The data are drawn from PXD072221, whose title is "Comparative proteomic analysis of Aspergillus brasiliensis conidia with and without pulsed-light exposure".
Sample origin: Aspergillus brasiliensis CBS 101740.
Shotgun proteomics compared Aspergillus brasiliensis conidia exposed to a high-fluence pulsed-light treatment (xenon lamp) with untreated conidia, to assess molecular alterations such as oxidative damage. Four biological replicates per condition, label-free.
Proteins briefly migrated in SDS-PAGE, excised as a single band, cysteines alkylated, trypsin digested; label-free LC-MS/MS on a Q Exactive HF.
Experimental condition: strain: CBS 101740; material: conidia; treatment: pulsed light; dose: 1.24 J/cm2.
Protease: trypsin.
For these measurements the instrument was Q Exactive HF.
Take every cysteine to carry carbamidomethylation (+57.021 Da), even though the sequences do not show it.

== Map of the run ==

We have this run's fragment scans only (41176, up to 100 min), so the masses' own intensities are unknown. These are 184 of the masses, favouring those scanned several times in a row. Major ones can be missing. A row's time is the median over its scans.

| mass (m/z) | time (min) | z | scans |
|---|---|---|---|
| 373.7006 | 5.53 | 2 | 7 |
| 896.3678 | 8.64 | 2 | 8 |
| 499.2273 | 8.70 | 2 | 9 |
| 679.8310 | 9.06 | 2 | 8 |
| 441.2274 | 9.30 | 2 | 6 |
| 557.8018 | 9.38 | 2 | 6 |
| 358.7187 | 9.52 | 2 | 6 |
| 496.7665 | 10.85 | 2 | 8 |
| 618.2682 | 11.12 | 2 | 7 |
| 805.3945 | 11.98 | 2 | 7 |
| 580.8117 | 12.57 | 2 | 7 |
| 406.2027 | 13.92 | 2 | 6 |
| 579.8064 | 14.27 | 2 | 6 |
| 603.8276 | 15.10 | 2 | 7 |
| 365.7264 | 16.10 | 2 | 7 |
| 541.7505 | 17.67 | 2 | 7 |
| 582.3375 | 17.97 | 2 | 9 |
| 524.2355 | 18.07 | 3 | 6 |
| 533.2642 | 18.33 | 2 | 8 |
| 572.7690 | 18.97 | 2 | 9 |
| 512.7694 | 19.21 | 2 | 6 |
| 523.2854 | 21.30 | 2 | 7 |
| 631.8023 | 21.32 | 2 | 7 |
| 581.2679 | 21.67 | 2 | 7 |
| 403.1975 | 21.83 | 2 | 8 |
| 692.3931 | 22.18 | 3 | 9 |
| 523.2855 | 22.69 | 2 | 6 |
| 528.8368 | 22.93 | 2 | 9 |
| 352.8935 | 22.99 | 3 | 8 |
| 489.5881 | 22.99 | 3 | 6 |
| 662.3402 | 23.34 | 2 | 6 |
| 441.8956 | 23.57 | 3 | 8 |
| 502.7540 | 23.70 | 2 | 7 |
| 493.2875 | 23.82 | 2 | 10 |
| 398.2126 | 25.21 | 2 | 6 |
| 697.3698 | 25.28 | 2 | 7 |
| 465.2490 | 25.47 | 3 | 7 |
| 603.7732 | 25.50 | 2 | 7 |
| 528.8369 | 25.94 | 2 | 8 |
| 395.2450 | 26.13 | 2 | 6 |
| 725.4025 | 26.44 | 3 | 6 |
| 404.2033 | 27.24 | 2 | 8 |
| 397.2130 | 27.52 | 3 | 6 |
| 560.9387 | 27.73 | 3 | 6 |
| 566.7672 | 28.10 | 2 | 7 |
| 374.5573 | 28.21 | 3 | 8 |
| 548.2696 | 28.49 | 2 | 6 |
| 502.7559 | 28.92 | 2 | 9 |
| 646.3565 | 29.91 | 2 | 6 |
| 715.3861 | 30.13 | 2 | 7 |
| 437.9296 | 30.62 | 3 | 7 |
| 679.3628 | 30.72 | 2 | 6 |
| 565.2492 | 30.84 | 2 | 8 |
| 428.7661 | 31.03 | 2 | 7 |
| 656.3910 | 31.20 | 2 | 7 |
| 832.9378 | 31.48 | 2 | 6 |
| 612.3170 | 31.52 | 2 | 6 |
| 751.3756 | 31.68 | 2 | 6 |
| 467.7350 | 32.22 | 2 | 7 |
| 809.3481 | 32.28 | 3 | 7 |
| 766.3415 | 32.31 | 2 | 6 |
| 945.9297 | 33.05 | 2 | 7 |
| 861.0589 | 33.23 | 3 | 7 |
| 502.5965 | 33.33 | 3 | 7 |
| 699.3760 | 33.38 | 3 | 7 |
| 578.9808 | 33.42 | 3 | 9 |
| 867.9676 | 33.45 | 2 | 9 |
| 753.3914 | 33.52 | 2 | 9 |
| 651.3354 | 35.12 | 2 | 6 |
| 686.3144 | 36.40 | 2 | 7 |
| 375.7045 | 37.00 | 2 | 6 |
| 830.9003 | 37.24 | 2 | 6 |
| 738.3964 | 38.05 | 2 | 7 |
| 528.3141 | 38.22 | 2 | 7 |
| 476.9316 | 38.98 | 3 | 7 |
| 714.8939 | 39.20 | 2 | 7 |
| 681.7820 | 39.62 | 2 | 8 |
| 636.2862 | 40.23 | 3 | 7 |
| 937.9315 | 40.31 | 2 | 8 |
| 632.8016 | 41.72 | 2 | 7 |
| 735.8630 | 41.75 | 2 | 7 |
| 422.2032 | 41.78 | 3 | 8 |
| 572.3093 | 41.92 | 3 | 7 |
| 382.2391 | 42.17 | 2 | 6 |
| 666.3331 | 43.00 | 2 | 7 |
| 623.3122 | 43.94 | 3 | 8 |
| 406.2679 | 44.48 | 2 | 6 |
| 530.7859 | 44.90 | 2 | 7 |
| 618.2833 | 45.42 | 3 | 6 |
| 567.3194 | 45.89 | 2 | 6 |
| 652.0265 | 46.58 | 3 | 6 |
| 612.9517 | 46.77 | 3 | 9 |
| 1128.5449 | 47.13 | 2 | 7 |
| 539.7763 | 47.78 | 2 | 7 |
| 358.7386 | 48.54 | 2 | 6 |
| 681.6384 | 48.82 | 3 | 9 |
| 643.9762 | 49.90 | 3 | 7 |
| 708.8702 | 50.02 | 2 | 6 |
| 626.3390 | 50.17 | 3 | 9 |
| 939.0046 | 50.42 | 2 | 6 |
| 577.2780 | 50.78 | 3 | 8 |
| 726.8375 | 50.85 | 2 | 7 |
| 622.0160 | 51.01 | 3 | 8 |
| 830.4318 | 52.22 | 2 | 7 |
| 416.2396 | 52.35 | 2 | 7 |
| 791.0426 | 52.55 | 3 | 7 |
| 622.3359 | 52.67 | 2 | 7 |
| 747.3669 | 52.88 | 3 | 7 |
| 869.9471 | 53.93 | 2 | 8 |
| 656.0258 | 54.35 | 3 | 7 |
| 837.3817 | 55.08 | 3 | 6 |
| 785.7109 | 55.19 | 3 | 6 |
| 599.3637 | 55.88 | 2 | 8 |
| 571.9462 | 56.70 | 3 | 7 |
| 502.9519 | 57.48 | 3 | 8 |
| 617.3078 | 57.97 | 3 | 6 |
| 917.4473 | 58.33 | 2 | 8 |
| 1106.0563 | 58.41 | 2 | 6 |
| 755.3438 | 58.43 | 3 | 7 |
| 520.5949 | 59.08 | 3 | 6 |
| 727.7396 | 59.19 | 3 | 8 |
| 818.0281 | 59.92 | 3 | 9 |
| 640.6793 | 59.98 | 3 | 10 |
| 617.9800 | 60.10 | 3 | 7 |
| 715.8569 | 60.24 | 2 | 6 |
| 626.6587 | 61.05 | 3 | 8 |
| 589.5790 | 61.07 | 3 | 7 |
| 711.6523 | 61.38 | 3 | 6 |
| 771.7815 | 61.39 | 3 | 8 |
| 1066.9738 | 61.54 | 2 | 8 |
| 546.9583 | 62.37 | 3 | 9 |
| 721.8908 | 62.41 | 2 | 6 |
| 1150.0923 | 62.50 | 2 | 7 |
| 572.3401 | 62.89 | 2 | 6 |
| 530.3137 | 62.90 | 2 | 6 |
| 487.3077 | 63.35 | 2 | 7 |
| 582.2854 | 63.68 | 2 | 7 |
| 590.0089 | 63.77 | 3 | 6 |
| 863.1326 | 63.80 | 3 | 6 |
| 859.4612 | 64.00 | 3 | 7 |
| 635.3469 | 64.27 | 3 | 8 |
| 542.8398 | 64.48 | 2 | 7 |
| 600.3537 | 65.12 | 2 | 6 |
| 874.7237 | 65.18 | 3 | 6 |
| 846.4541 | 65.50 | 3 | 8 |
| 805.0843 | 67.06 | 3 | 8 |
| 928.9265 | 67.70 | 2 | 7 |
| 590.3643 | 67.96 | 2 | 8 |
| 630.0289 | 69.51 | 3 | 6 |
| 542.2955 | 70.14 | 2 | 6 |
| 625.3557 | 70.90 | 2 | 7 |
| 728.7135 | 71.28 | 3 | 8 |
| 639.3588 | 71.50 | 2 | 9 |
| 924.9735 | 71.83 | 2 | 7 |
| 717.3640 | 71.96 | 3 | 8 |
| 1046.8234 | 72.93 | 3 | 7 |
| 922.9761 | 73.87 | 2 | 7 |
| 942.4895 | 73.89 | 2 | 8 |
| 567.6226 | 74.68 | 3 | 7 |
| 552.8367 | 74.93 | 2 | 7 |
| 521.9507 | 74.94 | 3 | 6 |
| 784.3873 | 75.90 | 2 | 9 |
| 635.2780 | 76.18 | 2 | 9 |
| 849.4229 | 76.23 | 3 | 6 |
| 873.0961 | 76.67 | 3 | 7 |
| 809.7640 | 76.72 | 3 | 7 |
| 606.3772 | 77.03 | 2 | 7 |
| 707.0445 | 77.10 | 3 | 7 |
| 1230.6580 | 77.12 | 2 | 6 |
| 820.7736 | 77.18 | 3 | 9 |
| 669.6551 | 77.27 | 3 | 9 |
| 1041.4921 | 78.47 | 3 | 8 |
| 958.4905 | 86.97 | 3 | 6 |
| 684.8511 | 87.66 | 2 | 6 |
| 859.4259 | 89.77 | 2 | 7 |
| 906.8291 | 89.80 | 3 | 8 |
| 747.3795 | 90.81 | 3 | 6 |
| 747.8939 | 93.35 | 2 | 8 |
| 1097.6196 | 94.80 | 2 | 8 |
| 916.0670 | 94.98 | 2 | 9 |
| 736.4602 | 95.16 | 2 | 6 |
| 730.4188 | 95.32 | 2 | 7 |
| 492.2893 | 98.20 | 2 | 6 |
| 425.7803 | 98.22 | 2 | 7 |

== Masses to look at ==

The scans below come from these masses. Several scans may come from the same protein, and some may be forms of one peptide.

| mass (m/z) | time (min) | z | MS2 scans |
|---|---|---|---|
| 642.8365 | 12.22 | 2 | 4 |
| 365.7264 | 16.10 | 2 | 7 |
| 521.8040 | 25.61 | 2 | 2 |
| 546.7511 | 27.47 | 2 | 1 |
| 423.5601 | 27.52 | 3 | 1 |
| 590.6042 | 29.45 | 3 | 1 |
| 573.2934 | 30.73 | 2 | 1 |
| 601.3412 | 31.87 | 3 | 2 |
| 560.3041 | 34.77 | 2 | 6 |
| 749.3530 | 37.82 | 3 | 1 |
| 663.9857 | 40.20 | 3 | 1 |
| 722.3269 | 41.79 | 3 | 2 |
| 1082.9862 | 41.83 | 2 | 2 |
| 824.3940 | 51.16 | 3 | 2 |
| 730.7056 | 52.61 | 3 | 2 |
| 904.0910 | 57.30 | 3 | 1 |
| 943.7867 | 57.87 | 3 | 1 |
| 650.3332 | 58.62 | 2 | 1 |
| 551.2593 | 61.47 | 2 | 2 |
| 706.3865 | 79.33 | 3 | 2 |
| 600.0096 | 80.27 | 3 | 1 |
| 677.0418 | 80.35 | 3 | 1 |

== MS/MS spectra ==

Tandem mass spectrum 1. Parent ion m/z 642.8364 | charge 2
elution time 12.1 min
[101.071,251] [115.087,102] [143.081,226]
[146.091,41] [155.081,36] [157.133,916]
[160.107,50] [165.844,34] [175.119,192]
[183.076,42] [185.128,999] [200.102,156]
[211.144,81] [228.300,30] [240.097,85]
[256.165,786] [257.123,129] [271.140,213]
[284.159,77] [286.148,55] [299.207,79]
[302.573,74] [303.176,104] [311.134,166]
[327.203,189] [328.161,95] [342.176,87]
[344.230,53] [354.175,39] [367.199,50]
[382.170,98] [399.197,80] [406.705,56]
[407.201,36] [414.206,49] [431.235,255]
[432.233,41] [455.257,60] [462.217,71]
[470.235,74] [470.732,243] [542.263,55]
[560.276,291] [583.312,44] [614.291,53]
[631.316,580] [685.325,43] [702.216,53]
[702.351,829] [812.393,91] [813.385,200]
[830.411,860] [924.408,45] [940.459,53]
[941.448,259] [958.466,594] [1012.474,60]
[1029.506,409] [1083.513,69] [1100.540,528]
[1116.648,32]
Fragment ions:
  175.119 y1 +R
  303.176 y2 +Q
  431.235 y3 +Q
  560.276 y4 +E
  631.316 y5 +A
  702.351 y6 +A
  830.411 y7 +Q
  958.466 y8 +Q
  1029.506 y9 +A
  1100.540 y10 +A
  185.128 b2 +AI
  256.165 b3 +A
  327.203 b4 +A
  455.257 b5 +Q
  286.148 y2-NH3
  414.206 y3-NH3
  542.263 y4-H2O
  614.291 y5-NH3
  685.325 y6-NH3
  812.393 y7-H2O
  813.385 y7-NH3
  406.705 y7-H2O^2
  940.459 y8-H2O
  941.448 y8-NH3
  470.732 y8-H2O^2
  1012.474 y9-NH3
  1083.513 y10-NH3
  157.133 a2
  299.207 a4
  115.087 AA-CO internal
  143.081 AA internal
  200.102 AQ internal
  257.123 QQ internal
  271.140 AAQ internal
  328.161 AQQ internal
  399.197 AAQQ internal
  101.071 immonium Q
Sequences that fit:
  AIAAQQAAEQQR, 99%
Protein: 40S ribosomal protein S3 (ASPBRDRAFT_155391, A0A1L9UFR2)

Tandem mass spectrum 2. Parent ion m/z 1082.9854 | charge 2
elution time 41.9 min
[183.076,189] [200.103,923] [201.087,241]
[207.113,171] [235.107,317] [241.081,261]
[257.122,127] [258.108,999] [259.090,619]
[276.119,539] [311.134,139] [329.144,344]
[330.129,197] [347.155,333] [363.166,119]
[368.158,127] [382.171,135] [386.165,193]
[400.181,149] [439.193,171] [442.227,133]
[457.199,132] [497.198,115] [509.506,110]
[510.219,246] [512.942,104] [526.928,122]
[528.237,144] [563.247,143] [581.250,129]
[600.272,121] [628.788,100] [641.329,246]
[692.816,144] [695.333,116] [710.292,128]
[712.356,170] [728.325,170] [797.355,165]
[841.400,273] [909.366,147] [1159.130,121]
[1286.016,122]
Fragment ions:
  276.119 y2 +QE
  347.155 y3 +A
  510.219 y4 +Y
  581.250 y5 +A
  710.292 y6 +E
  442.227 b4
  641.329 b6 +QA
  712.356 b7 +A
  841.400 b8 +E
  258.108 y2-H2O
  259.090 y2-NH3
  329.144 y3-H2O
  330.129 y3-NH3
  563.247 y5-H2O
  695.333 b7-NH3
  183.076 AE-H2O internal
  200.103 QA internal
  201.087 AE internal
  207.113 AY-CO internal
  235.107 AY internal
  257.122 QQ internal
  363.166 YAQ internal
  386.165 EQQ internal
  400.181 QAAE internal
  457.199 AEQQ internal
Sequences that fit:
  LAEQQAAETQEGAGAEAYAQE, 90%
Protein: 40S ribosomal protein S3 (ASPBRDRAFT_155391, A0A1L9UFR2)

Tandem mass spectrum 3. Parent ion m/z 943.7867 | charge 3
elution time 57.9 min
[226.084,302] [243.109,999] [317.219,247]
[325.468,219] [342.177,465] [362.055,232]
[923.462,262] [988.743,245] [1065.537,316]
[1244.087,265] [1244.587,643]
Fragment ions:
  317.219 y3 +AVK
  1065.537 y20^2
  1244.587 y23^2 +NDE
  243.109 b2 +NQ
  342.177 b3 +V
  226.084 b2-NH3
Sequences that fit:
  NQVNDEN[Deamidated]GLGGQIDEDDKQTILDAVK, 20%
  NQVNDENGLGGQIDEDDKQ[Deamidated]TILDAVK, 20%
  NQVNDENGLGGQ[Deamidated]IDEDDKQTILDAVK, 20%
Same sequence; the site is what is uncertain.
Protein: Endoplasmic reticulum chaperone BIP (ASPBRDRAFT_25437, A0A1L9V1X6), if the peptide is right

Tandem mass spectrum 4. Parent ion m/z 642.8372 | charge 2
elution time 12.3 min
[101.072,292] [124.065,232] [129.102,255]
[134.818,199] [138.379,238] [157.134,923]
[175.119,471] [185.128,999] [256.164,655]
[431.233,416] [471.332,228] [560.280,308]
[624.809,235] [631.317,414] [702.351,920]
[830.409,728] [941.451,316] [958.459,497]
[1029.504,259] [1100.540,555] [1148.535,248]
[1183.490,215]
The same precursor as scan 1 and at about the same time. Shared peaks include that scan's y3, y4, y5, y6, y7, y8, y9 and y10.
Fragment ions:
  175.119 y1 +R
  431.233 y3 +QQ
  560.280 y4 +E
  631.317 y5 +A
  702.351 y6 +A
  830.409 y7 +Q
  958.459 y8 +Q
  1029.504 y9 +A
  1100.540 y10 +A
  185.128 b2 +AI
  256.164 b3 +A
  941.451 y8-NH3
  157.134 a2
  101.072 immonium Q
Sequences that fit:
  AIAAQQAAEQQR, 99%
Protein: 40S ribosomal protein S3 (ASPBRDRAFT_155391, A0A1L9UFR2)

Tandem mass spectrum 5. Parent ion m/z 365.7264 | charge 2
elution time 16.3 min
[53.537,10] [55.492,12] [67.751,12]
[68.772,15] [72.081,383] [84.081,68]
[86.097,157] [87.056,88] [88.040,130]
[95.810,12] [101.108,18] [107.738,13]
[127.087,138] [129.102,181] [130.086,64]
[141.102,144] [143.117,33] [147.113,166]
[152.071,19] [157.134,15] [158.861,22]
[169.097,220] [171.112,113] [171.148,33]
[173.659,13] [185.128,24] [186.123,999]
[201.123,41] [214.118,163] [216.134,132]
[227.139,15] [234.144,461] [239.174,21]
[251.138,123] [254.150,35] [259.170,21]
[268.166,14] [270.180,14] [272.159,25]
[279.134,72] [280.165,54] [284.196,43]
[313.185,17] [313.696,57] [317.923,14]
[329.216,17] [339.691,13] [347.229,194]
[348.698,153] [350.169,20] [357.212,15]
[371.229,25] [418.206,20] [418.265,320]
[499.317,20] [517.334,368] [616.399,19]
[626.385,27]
Fragment ions:
  147.113 y1 +K
  234.144 y2 +S
  347.229 y3 +L
  418.265 y4 +A
  517.334 y5 +V
  259.170 y5^2
  616.399 y6 +V
  214.118 b2 +NV
  313.185 b3 +V
  129.102 y1-H2O
  130.086 y1-NH3
  216.134 y2-H2O
  329.216 y3-H2O
  201.123 y4-NH3^2
  87.056 a1
  186.123 a2
  357.212 precursor-NH3^2
  143.117 VA-CO internal
  157.134 AL-CO internal
  171.112 VA internal
  185.128 AL internal
  254.150 ALS-H2O internal
  270.180 VVA internal
  272.159 ALS internal
  284.196 VAL internal
  371.229 VALS internal
  72.081 immonium V
  84.081 immonium K-NH3
  86.097 immonium L/I
  101.108 immonium K
Sequences that fit:
  NVVALSK, 99%
Protein: Isochorismatase-like domain-containing protein (ASPBRDRAFT_66469, A0A1L9UFA3)

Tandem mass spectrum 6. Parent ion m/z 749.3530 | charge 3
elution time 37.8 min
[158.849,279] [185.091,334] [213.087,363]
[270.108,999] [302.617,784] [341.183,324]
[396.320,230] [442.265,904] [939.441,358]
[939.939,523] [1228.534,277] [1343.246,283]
Fragment ions:
  442.265 y4
  939.441 y17^2
  213.087 b2 +DP
  270.108 b3 +G
  341.183 y6-H2O^2
  185.091 a2
  939.939 y17^2+i
Sequences that fit:
  DPGVDTGEGSFEVEKEQPPTK, 60%
Protein: HhH-GPD domain-containing protein (ASPBRDRAFT_28138, A0A1L9UUG2), if the peptide is right

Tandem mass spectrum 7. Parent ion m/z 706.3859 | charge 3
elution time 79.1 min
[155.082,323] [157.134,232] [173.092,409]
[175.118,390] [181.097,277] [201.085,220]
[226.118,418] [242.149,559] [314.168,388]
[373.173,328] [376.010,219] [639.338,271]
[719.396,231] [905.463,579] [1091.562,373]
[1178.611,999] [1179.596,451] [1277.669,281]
Fragment ions:
  175.118 y1 +R
  719.396 y6
  905.463 y8 +AD
  1091.562 y10 +SV
  1178.611 y11 +S
  1277.669 y12 +V
  639.338 y12^2
  173.092 b2 +AT
  373.173 b4 +AE
  155.082 b2-H2O
  226.118 b3-H2O
  201.085 AE internal
  242.149 LGA internal
  314.168 AEI internal
Sequences that fit:
  ATAEILGALVSSVADTSVEKR, 90%
Protein: Proteasome activator subunit 4 (ASPBRDRAFT_30769, A0A1L9UH59)

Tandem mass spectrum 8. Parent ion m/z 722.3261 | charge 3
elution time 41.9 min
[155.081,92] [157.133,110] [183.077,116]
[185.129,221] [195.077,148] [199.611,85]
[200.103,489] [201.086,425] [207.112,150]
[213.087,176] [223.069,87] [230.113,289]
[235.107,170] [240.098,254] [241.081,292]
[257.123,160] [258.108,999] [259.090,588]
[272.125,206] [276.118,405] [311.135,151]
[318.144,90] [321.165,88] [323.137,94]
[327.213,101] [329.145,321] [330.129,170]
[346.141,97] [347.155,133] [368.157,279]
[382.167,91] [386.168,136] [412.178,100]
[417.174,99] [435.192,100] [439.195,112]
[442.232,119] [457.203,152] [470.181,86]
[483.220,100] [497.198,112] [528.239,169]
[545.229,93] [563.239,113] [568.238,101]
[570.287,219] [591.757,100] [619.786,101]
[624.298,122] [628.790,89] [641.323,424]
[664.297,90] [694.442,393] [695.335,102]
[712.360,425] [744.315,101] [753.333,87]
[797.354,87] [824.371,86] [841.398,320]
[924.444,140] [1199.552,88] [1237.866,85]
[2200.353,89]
The same neutral mass as scan 2, in a different charge state and at about the same time. The peaks in common include that scan's b4, b6, b7, b8, y2 and y3.
Fragment ions:
  276.118 y2 +QE
  347.155 y3 +A
  185.129 b2 +LA
  442.232 b4 +EQ
  570.287 b5 +Q
  641.323 b6 +A
  712.360 b7 +A
  841.398 b8 +E
  1199.552 b11 +TQE
  258.108 y2-H2O
  259.090 y2-NH3
  329.145 y3-H2O
  330.129 y3-NH3
  563.239 y5-H2O
  624.298 b6-NH3
  695.335 b7-NH3
  824.371 b8-NH3
  924.444 b9-H2O
  157.133 a2
  183.077 AE-H2O internal
  200.103 QA internal
  201.086 AE internal
  207.112 AY-CO internal
  230.113 TQ internal
  235.107 AY internal
  257.123 QQ internal
  272.125 AAE internal
  368.157 EQQ-H2O internal
  386.168 EQQ internal
  457.203 AEQQ internal
Sequences that fit:
  LAEQQAAETQEGAGAEAYAQE, 90%
Protein: 40S ribosomal protein S3 (ASPBRDRAFT_155391, A0A1L9UFR2)

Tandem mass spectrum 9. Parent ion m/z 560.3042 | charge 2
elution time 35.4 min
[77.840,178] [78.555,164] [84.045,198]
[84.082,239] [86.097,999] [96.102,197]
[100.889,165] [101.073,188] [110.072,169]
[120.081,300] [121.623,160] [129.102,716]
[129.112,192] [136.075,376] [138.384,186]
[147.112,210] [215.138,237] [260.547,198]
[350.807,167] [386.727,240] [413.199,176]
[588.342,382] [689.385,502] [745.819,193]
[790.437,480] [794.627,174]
Fragment ions: no assignments
Sequences that fit: none found

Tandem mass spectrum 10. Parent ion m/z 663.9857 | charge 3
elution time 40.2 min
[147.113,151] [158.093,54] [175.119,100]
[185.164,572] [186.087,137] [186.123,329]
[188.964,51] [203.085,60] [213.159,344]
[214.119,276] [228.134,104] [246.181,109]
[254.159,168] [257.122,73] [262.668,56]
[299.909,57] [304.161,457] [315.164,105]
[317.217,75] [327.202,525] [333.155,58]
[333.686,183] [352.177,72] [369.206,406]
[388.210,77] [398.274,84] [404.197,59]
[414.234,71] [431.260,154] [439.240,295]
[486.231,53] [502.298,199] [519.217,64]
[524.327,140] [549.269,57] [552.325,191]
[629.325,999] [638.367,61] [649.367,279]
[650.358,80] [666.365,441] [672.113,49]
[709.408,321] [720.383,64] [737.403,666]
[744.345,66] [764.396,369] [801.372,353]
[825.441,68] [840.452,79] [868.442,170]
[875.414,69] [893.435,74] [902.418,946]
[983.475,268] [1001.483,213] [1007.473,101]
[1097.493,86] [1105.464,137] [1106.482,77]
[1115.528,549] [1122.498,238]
Fragment ions:
  147.113 y1 +K
  246.181 y2 +V
  317.217 y3 +A
  431.260 y4 +N
  502.298 y5 +A
  649.367 y6 +F
  764.396 y7 +D
  893.435 y8 +E
  1007.473 y9 +N
  1122.498 y10 +D
  254.159 b2 +RP
  439.240 b4 +GQ
  552.325 b5 +I
  666.365 b6 +N
  333.686 b6^2
  737.403 b7 +A
  369.206 b7^2
  868.442 b8 +M
  983.475 b9 +D
  549.269 b10^2 +N
  414.234 y4-NH3
  875.414 y8-H2O
  1105.464 y10-NH3
  720.383 b7-NH3
  524.327 a5
  638.367 a6
  709.408 a7
  840.452 a8
  257.122 ANA internal
  333.155 FAN internal
Sequences that fit:
  RPGQINAMDNEDFANAVK, 99%
Protein: Isochorismatase-like domain-containing protein (ASPBRDRAFT_66469, A0A1L9UFA3)
Probable co-eluting peptide: IVNVTGDPIDER [z=2] - y1 175.119, b2 213.159, y2 304.161, b3 327.202, y5 629.325, y7 801.372, y8 902.418, y9 1001.483, y10 1115.528

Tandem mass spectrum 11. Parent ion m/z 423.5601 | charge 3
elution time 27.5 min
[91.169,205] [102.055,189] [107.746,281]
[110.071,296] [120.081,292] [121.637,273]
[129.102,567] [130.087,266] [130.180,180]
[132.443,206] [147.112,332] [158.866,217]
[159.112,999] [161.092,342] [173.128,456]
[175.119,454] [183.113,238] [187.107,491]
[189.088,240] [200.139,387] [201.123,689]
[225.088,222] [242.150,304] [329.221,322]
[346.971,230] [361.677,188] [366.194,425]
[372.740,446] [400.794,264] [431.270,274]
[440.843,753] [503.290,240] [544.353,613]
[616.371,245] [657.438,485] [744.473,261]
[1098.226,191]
Fragment ions: no assignments
Sequences that fit: no peptide assigned

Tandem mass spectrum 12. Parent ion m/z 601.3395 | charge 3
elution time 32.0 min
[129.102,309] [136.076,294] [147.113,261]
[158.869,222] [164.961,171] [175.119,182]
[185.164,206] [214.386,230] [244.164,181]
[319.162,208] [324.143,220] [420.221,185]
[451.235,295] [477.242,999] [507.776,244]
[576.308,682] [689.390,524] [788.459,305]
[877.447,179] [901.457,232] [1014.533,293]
Fragment ions:
  175.119 y1 +R
  420.221 y4 +GST
  477.242 y5 +G
  576.308 y6 +V
  689.390 y7 +L
  788.459 y8 +V
  901.457 b8
  451.235 b8^2
  1014.533 b9 +I
  507.776 b9^2
Sequences that fit:
  VKKSEVDDIVLVGGSTR, 90%
Protein: Endoplasmic reticulum chaperone BIP (ASPBRDRAFT_25437, A0A1L9V1X6)

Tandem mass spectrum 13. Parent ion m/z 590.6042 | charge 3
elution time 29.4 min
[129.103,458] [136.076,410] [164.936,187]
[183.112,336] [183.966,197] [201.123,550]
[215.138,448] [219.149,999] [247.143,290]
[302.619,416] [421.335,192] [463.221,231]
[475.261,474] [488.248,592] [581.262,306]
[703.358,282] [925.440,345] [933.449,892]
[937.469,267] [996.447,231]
Fragment ions:
  488.248 y4
  925.440 y8
  463.221 y8^2
  996.447 y9 +A
  201.123 a2
  136.076 immonium Y
Sequences that fit:
  EVGGNGPYAGGWHPESR, 60%
Protein: NADH dehydrogenase [ubiquinone] flavoprotein 1, mitochondrial (ASPBRDRAFT_43883, A0A1L9UHB0), if the peptide is right

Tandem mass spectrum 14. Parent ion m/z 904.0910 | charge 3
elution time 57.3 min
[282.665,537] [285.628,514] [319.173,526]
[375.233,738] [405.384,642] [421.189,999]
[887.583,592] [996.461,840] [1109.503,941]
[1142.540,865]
Fragment ions:
  375.233 y3 +SLR
  1109.503 y9
  421.189 b3 +LFC
  1142.540 b10
Sequences that fit:
  LFCISGHVNNPCTVEEEM[Oxidation]SISLR via the M+2 peak, 60%
Protein: NADH dehydrogenase [ubiquinone] flavoprotein 1, mitochondrial (ASPBRDRAFT_43883, A0A1L9UHB0), if the peptide is right

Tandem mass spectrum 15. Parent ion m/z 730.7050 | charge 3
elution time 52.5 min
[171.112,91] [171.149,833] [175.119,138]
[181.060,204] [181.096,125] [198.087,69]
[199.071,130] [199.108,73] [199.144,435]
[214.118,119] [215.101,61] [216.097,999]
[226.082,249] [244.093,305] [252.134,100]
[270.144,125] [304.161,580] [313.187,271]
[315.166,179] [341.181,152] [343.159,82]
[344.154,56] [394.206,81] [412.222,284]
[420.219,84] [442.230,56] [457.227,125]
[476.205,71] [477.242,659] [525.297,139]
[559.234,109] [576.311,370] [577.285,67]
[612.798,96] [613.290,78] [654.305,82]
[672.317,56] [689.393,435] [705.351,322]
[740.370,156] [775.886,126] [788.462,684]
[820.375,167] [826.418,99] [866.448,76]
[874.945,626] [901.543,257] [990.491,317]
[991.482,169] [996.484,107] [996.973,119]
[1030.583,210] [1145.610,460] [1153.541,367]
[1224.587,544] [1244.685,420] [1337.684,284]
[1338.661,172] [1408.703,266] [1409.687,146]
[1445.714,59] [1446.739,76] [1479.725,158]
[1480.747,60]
Fragment ions:
  175.119 y1 +R
  304.161 y2 +E
  476.205 y4 +GD
  705.351 y6 +KT
  820.375 y7 +D
  990.491 y9 +GL
  1153.541 y10 +Y
  577.285 y10^2
  1224.587 y11 +A
  612.798 y11^2
  1337.684 y12 +I
  1408.703 y13 +A
  1479.725 y14 +A
  740.370 y14^2
  775.886 y15^2 +A
  826.418 y16^2 +T
  874.945 y17^2 +P
  996.484 y19^2 +NE
  199.144 b2 +VV
  313.187 b3 +N
  442.230 b4 +E
  171.149 a2
  171.112 GL internal
  181.096 PT-H2O internal
  199.108 PT internal
  214.118 VN internal
  216.097 NE-CO internal
  226.082 NE-H2O internal
  244.093 NE internal
  252.134 PTA-H2O internal
  270.144 PTA internal
  315.166 TAAA internal
  341.181 PTAA internal
  343.159 VNE internal
  412.222 PTAAA internal
Sequences that fit:
  VVNEPTAAAIAYGLDKTGDER, 99%
Protein: Endoplasmic reticulum chaperone BIP (ASPBRDRAFT_25437, A0A1L9V1X6)

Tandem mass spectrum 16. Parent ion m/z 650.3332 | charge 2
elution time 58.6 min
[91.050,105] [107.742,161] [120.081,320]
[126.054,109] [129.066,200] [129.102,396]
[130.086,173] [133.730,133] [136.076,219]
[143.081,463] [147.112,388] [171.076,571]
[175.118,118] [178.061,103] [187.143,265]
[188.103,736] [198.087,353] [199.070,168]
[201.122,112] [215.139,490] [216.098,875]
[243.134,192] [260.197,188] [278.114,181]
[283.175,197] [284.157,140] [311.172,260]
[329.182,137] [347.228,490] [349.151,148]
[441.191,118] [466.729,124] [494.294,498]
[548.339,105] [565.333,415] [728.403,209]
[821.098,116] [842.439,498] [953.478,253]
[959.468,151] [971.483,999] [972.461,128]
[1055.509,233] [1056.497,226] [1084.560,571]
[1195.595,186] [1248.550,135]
Fragment ions:
  147.112 y1 +K
  260.197 y2 +L
  347.228 y3 +S
  494.294 y4 +F
  565.333 y5 +A
  728.403 y6 +Y
  842.439 y7 +N
  971.483 y8 +E
  1084.560 y9 +L
  216.098 b2 +NT
  329.182 b3 +L
  129.102 y1-H2O
  130.086 y1-NH3
  953.478 y8-H2O
  198.087 b2-H2O
  199.070 b2-NH3
  311.172 b3-H2O
  441.191 b4-NH3
  188.103 a2
  187.143 TL-CO internal
  201.122 SL internal
  215.139 TL internal
  243.134 LE internal
  278.114 NY internal
  349.151 NYA internal
  120.081 immonium F
  136.076 immonium Y
Sequences that fit:
  NTLENYAFSLK, 99%
Protein: Endoplasmic reticulum chaperone BIP (ASPBRDRAFT_25437, A0A1L9V1X6)

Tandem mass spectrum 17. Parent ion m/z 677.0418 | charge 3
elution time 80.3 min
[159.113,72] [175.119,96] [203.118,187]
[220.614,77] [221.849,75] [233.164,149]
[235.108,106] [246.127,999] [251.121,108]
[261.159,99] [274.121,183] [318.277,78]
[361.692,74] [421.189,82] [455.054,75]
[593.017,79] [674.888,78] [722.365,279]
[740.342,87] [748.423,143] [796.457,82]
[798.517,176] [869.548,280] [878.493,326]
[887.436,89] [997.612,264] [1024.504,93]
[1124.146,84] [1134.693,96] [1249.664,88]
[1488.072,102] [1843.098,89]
Fragment ions:
  175.119 y1 +R
  798.517 y7
  869.548 y8 +A
  997.612 y9 +Q
  1134.693 y10 +H
  674.888 y12^2 +VD
  748.423 y13^2 +F
  878.493 y15^2 +FL
  274.121 b2 +CI
  421.189 b3 +F
  796.457 y14-NH3^2
  246.127 a2
  233.164 IF-CO internal
  261.159 IF internal
Sequences that fit:
  CIFLFVDHQAGLIQLVR, 99%
Protein: Isochorismatase-like domain-containing protein (ASPBRDRAFT_66469, A0A1L9UFA3)

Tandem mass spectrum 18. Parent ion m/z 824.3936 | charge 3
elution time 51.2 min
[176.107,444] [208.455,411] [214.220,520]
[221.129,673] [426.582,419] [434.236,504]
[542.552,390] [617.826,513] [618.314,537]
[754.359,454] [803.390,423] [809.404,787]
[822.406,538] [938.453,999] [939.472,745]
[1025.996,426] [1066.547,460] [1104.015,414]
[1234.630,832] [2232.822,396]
Fragment ions:
  434.236 y4
  809.404 y7 +FID
  938.453 y8 +E
  1066.547 y9 +K
  1234.630 y11 +PA
  617.826 y11^2
  822.406 y15^2
  1025.996 y18^2 +FM[Oxidation]I
  221.129 a2
Sequences that fit:
  FTDGFM[Oxidation]IHSGQPAKEFIDSATR, 90%
Protein: 40S ribosomal protein S3 (ASPBRDRAFT_155391, A0A1L9UFR2)

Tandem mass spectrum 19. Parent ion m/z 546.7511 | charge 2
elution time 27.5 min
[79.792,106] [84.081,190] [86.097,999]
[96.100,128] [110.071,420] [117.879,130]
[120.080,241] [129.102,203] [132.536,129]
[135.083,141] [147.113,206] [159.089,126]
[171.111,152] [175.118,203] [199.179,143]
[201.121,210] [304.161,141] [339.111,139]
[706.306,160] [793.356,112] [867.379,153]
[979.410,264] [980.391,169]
Fragment ions:
  175.118 y1 +R
  304.161 y2 +E
  706.306 y5 +SWE
  793.356 y6 +S
  979.410 y8 +GE
  171.111 b2 +LG
  86.097 immonium L/I
  159.089 immonium W
Sequences that fit:
  LGESSWEER, 99%
Protein: HhH-GPD domain-containing protein (ASPBRDRAFT_28138, A0A1L9UUG2)

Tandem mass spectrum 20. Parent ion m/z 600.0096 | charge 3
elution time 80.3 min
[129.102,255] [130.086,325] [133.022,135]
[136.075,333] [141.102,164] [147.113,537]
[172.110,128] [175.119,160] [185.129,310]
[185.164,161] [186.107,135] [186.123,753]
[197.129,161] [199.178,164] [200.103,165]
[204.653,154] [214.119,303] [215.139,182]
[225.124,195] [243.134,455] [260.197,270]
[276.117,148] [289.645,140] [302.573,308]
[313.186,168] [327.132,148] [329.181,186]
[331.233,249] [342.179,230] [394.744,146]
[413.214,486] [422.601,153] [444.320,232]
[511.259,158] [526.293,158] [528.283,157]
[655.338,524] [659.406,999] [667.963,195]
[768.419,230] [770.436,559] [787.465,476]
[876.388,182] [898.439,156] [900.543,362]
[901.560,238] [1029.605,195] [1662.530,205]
Fragment ions: no assignments
Sequences that fit: unidentified
Part of the spectrum fits: NVQALEIELQSQLALK [z=3] - y1 147.113, b2 214.119, y2 260.197, y3 331.233, b3 342.179, b4 413.214, y4 444.320, b6 655.338, y6 659.406, y7 787.465

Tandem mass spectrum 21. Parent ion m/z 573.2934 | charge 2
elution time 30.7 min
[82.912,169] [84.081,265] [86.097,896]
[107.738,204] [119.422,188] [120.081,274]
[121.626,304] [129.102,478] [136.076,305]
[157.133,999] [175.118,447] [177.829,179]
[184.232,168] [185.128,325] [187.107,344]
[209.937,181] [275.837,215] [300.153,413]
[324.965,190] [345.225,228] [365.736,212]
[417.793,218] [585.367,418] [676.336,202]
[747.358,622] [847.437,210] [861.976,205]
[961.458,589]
Fragment ions:
  175.118 y1 +R
  345.225 y3 +VA
  747.358 y7
  961.458 y9 +DV
  185.128 b2 +AI
  300.153 b3 +D
  157.133 a2
  86.097 immonium L/I
Sequences that fit:
  AIDVATDDVAR, 99%
Protein: Glutaredoxin domain-containing protein (ASPBRDRAFT_67469, A0A1L9UD44)

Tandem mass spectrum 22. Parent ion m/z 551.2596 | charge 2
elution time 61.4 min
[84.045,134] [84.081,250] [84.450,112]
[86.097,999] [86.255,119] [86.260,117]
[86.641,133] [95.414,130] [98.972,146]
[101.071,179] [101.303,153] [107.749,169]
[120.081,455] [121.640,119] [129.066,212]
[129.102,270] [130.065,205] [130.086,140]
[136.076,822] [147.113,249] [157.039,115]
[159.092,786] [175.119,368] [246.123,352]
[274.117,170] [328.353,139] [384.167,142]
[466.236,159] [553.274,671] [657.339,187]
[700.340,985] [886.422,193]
Fragment ions:
  175.119 y1 +R
  466.236 y4 +SFG
  553.274 y5 +S
  700.340 y6 +F
  886.422 y7 +W
  129.066 b2 +GA
  384.167 b4-H2O
  101.071 a2
  246.123 SW-CO internal
  274.117 SW internal
  120.081 immonium F
  159.092 immonium W
Sequences that fit:
  GASWFSSFGR, 99%
Protein: NADH dehydrogenase [ubiquinone] flavoprotein 1, mitochondrial (ASPBRDRAFT_43883, A0A1L9UHB0)

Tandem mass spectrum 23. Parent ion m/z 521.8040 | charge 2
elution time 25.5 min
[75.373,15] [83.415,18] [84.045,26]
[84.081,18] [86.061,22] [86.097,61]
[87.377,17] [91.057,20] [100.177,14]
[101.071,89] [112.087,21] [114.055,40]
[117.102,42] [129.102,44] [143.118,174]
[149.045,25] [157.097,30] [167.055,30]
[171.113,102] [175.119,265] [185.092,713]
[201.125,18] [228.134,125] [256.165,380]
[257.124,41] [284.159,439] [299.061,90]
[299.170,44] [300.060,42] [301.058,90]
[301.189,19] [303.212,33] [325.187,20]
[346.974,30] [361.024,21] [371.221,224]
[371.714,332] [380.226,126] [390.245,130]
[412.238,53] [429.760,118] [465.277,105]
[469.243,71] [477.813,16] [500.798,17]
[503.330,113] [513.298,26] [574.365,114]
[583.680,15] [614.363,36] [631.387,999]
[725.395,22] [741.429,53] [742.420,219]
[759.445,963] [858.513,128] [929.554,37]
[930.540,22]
Fragment ions:
  175.119 y1 +R
  303.212 y2 +K
  390.245 y3 +S
  503.330 y4 +I
  574.365 y5 +A
  631.387 y6 +G
  759.445 y7 +Q
  380.226 y7^2
  858.513 y8 +V
  429.760 y8^2
  929.554 y9 +A
  465.277 y9^2
  114.055 b1 +[Acetyl]-A
  185.092 b2 +A
  284.159 b3 +V
  469.243 b5 +QG
  614.363 y6-NH3
  741.429 y7-H2O
  742.420 y7-NH3
  371.221 y7-H2O^2
  371.714 y7-NH3^2
  86.061 a1
  157.097 a2
  256.165 a3
  143.118 AV-CO internal
  171.113 AV internal
  201.125 IS internal
  228.134 VQ internal
  257.124 QGA internal
  299.170 AVQ internal
  84.045 immonium Q-NH3
  84.081 immonium K-NH3
  86.097 immonium L/I
  101.071 immonium Q
  112.087 immonium R-NH3
Sequences that fit:
  [Acetyl]-AAVQGAISKR, 99%
Protein: 40S ribosomal protein S3 (ASPBRDRAFT_155391, A0A1L9UFR2)

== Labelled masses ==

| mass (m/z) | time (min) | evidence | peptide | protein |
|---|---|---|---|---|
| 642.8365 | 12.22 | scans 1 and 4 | AIAAQQAAEQQR | 40S ribosomal protein S3 (A0A1L9UFR2) |
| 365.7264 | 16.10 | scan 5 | NVVALSK | Isochorismatase-like domain-containing protein (A0A1L9UFA3) |
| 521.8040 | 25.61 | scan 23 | [Acetyl]-AAVQGAISKR | 40S ribosomal protein S3 (A0A1L9UFR2) |
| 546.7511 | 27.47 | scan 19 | LGESSWEER | HhH-GPD domain-containing protein (A0A1L9UUG2) |
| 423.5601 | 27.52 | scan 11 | not assigned | - |
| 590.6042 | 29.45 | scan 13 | EVGGNGPYAGGWHPESR (uncertain) | NADH dehydrogenase [ubiquinone] flavoprotein 1, mitochondrial (A0A1L9UHB0), if the peptide is right |
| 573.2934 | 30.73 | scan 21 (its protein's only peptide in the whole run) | AIDVATDDVAR | Glutaredoxin domain-containing protein (A0A1L9UD44) (rests on one peptide) |
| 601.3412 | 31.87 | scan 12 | VKKSEVDDIVLVGGSTR | Endoplasmic reticulum chaperone BIP (A0A1L9V1X6) |
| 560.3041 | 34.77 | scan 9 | not assigned | - |
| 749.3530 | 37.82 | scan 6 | DPGVDTGEGSFEVEKEQPPTK (uncertain) | HhH-GPD domain-containing protein (A0A1L9UUG2), if the peptide is right |
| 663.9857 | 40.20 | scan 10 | RPGQINAMDNEDFANAVK | Isochorismatase-like domain-containing protein (A0A1L9UFA3) |
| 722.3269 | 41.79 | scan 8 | LAEQQAAETQEGAGAEAYAQE | 40S ribosomal protein S3 (A0A1L9UFR2) |
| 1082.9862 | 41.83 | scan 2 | LAEQQAAETQEGAGAEAYAQE | 40S ribosomal protein S3 (A0A1L9UFR2) |
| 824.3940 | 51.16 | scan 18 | FTDGFM[Oxidation]IHSGQPAKEFIDSATR | 40S ribosomal protein S3 (A0A1L9UFR2) |
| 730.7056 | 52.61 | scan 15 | VVNEPTAAAIAYGLDKTGDER | Endoplasmic reticulum chaperone BIP (A0A1L9V1X6) |
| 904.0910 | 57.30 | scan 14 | LFCISGHVNNPCTVEEEM[Oxidation]SISLR via the M+2 peak (uncertain) | NADH dehydrogenase [ubiquinone] flavoprotein 1, mitochondrial (A0A1L9UHB0), if the peptide is right |
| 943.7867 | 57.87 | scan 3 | NQVNDEN[Deamidated]GLGGQIDEDDKQTILDAVK (only a guess) | Endoplasmic reticulum chaperone BIP (A0A1L9V1X6), if the peptide is right |
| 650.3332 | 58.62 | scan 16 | NTLENYAFSLK | Endoplasmic reticulum chaperone BIP (A0A1L9V1X6) |
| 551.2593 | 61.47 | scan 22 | GASWFSSFGR | NADH dehydrogenase [ubiquinone] flavoprotein 1, mitochondrial (A0A1L9UHB0) |
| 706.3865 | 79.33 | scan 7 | ATAEILGALVSSVADTSVEKR | Proteasome activator subunit 4 (A0A1L9UH59) |
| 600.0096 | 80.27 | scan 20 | not assigned | - |
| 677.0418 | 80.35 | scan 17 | CIFLFVDHQAGLIQLVR | Isochorismatase-like domain-containing protein (A0A1L9UFA3) |

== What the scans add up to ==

- Scans 1, 2, 4, 8, 18 and 23: 4 peptides of 40S ribosomal protein S3 (ASPBRDRAFT_155391, A0A1L9UFR2). These scans cover residues 2-11, 155-176 and 234-266 of its 266 residues.
- Scans 5, 10 and 17: 3 peptides of Isochorismatase-like domain-containing protein (ASPBRDRAFT_66469, A0A1L9UFA3). These scans cover residues 13-29, 39-45 and 84-101 of its 209 residues.
- Scans 12, 15 and 16: 3 peptides of Endoplasmic reticulum chaperone BIP (ASPBRDRAFT_25437, A0A1L9V1X6). These scans cover residues 217-237, 370-386 and 582-592 of its 672 residues. Scan 3 may belong here too.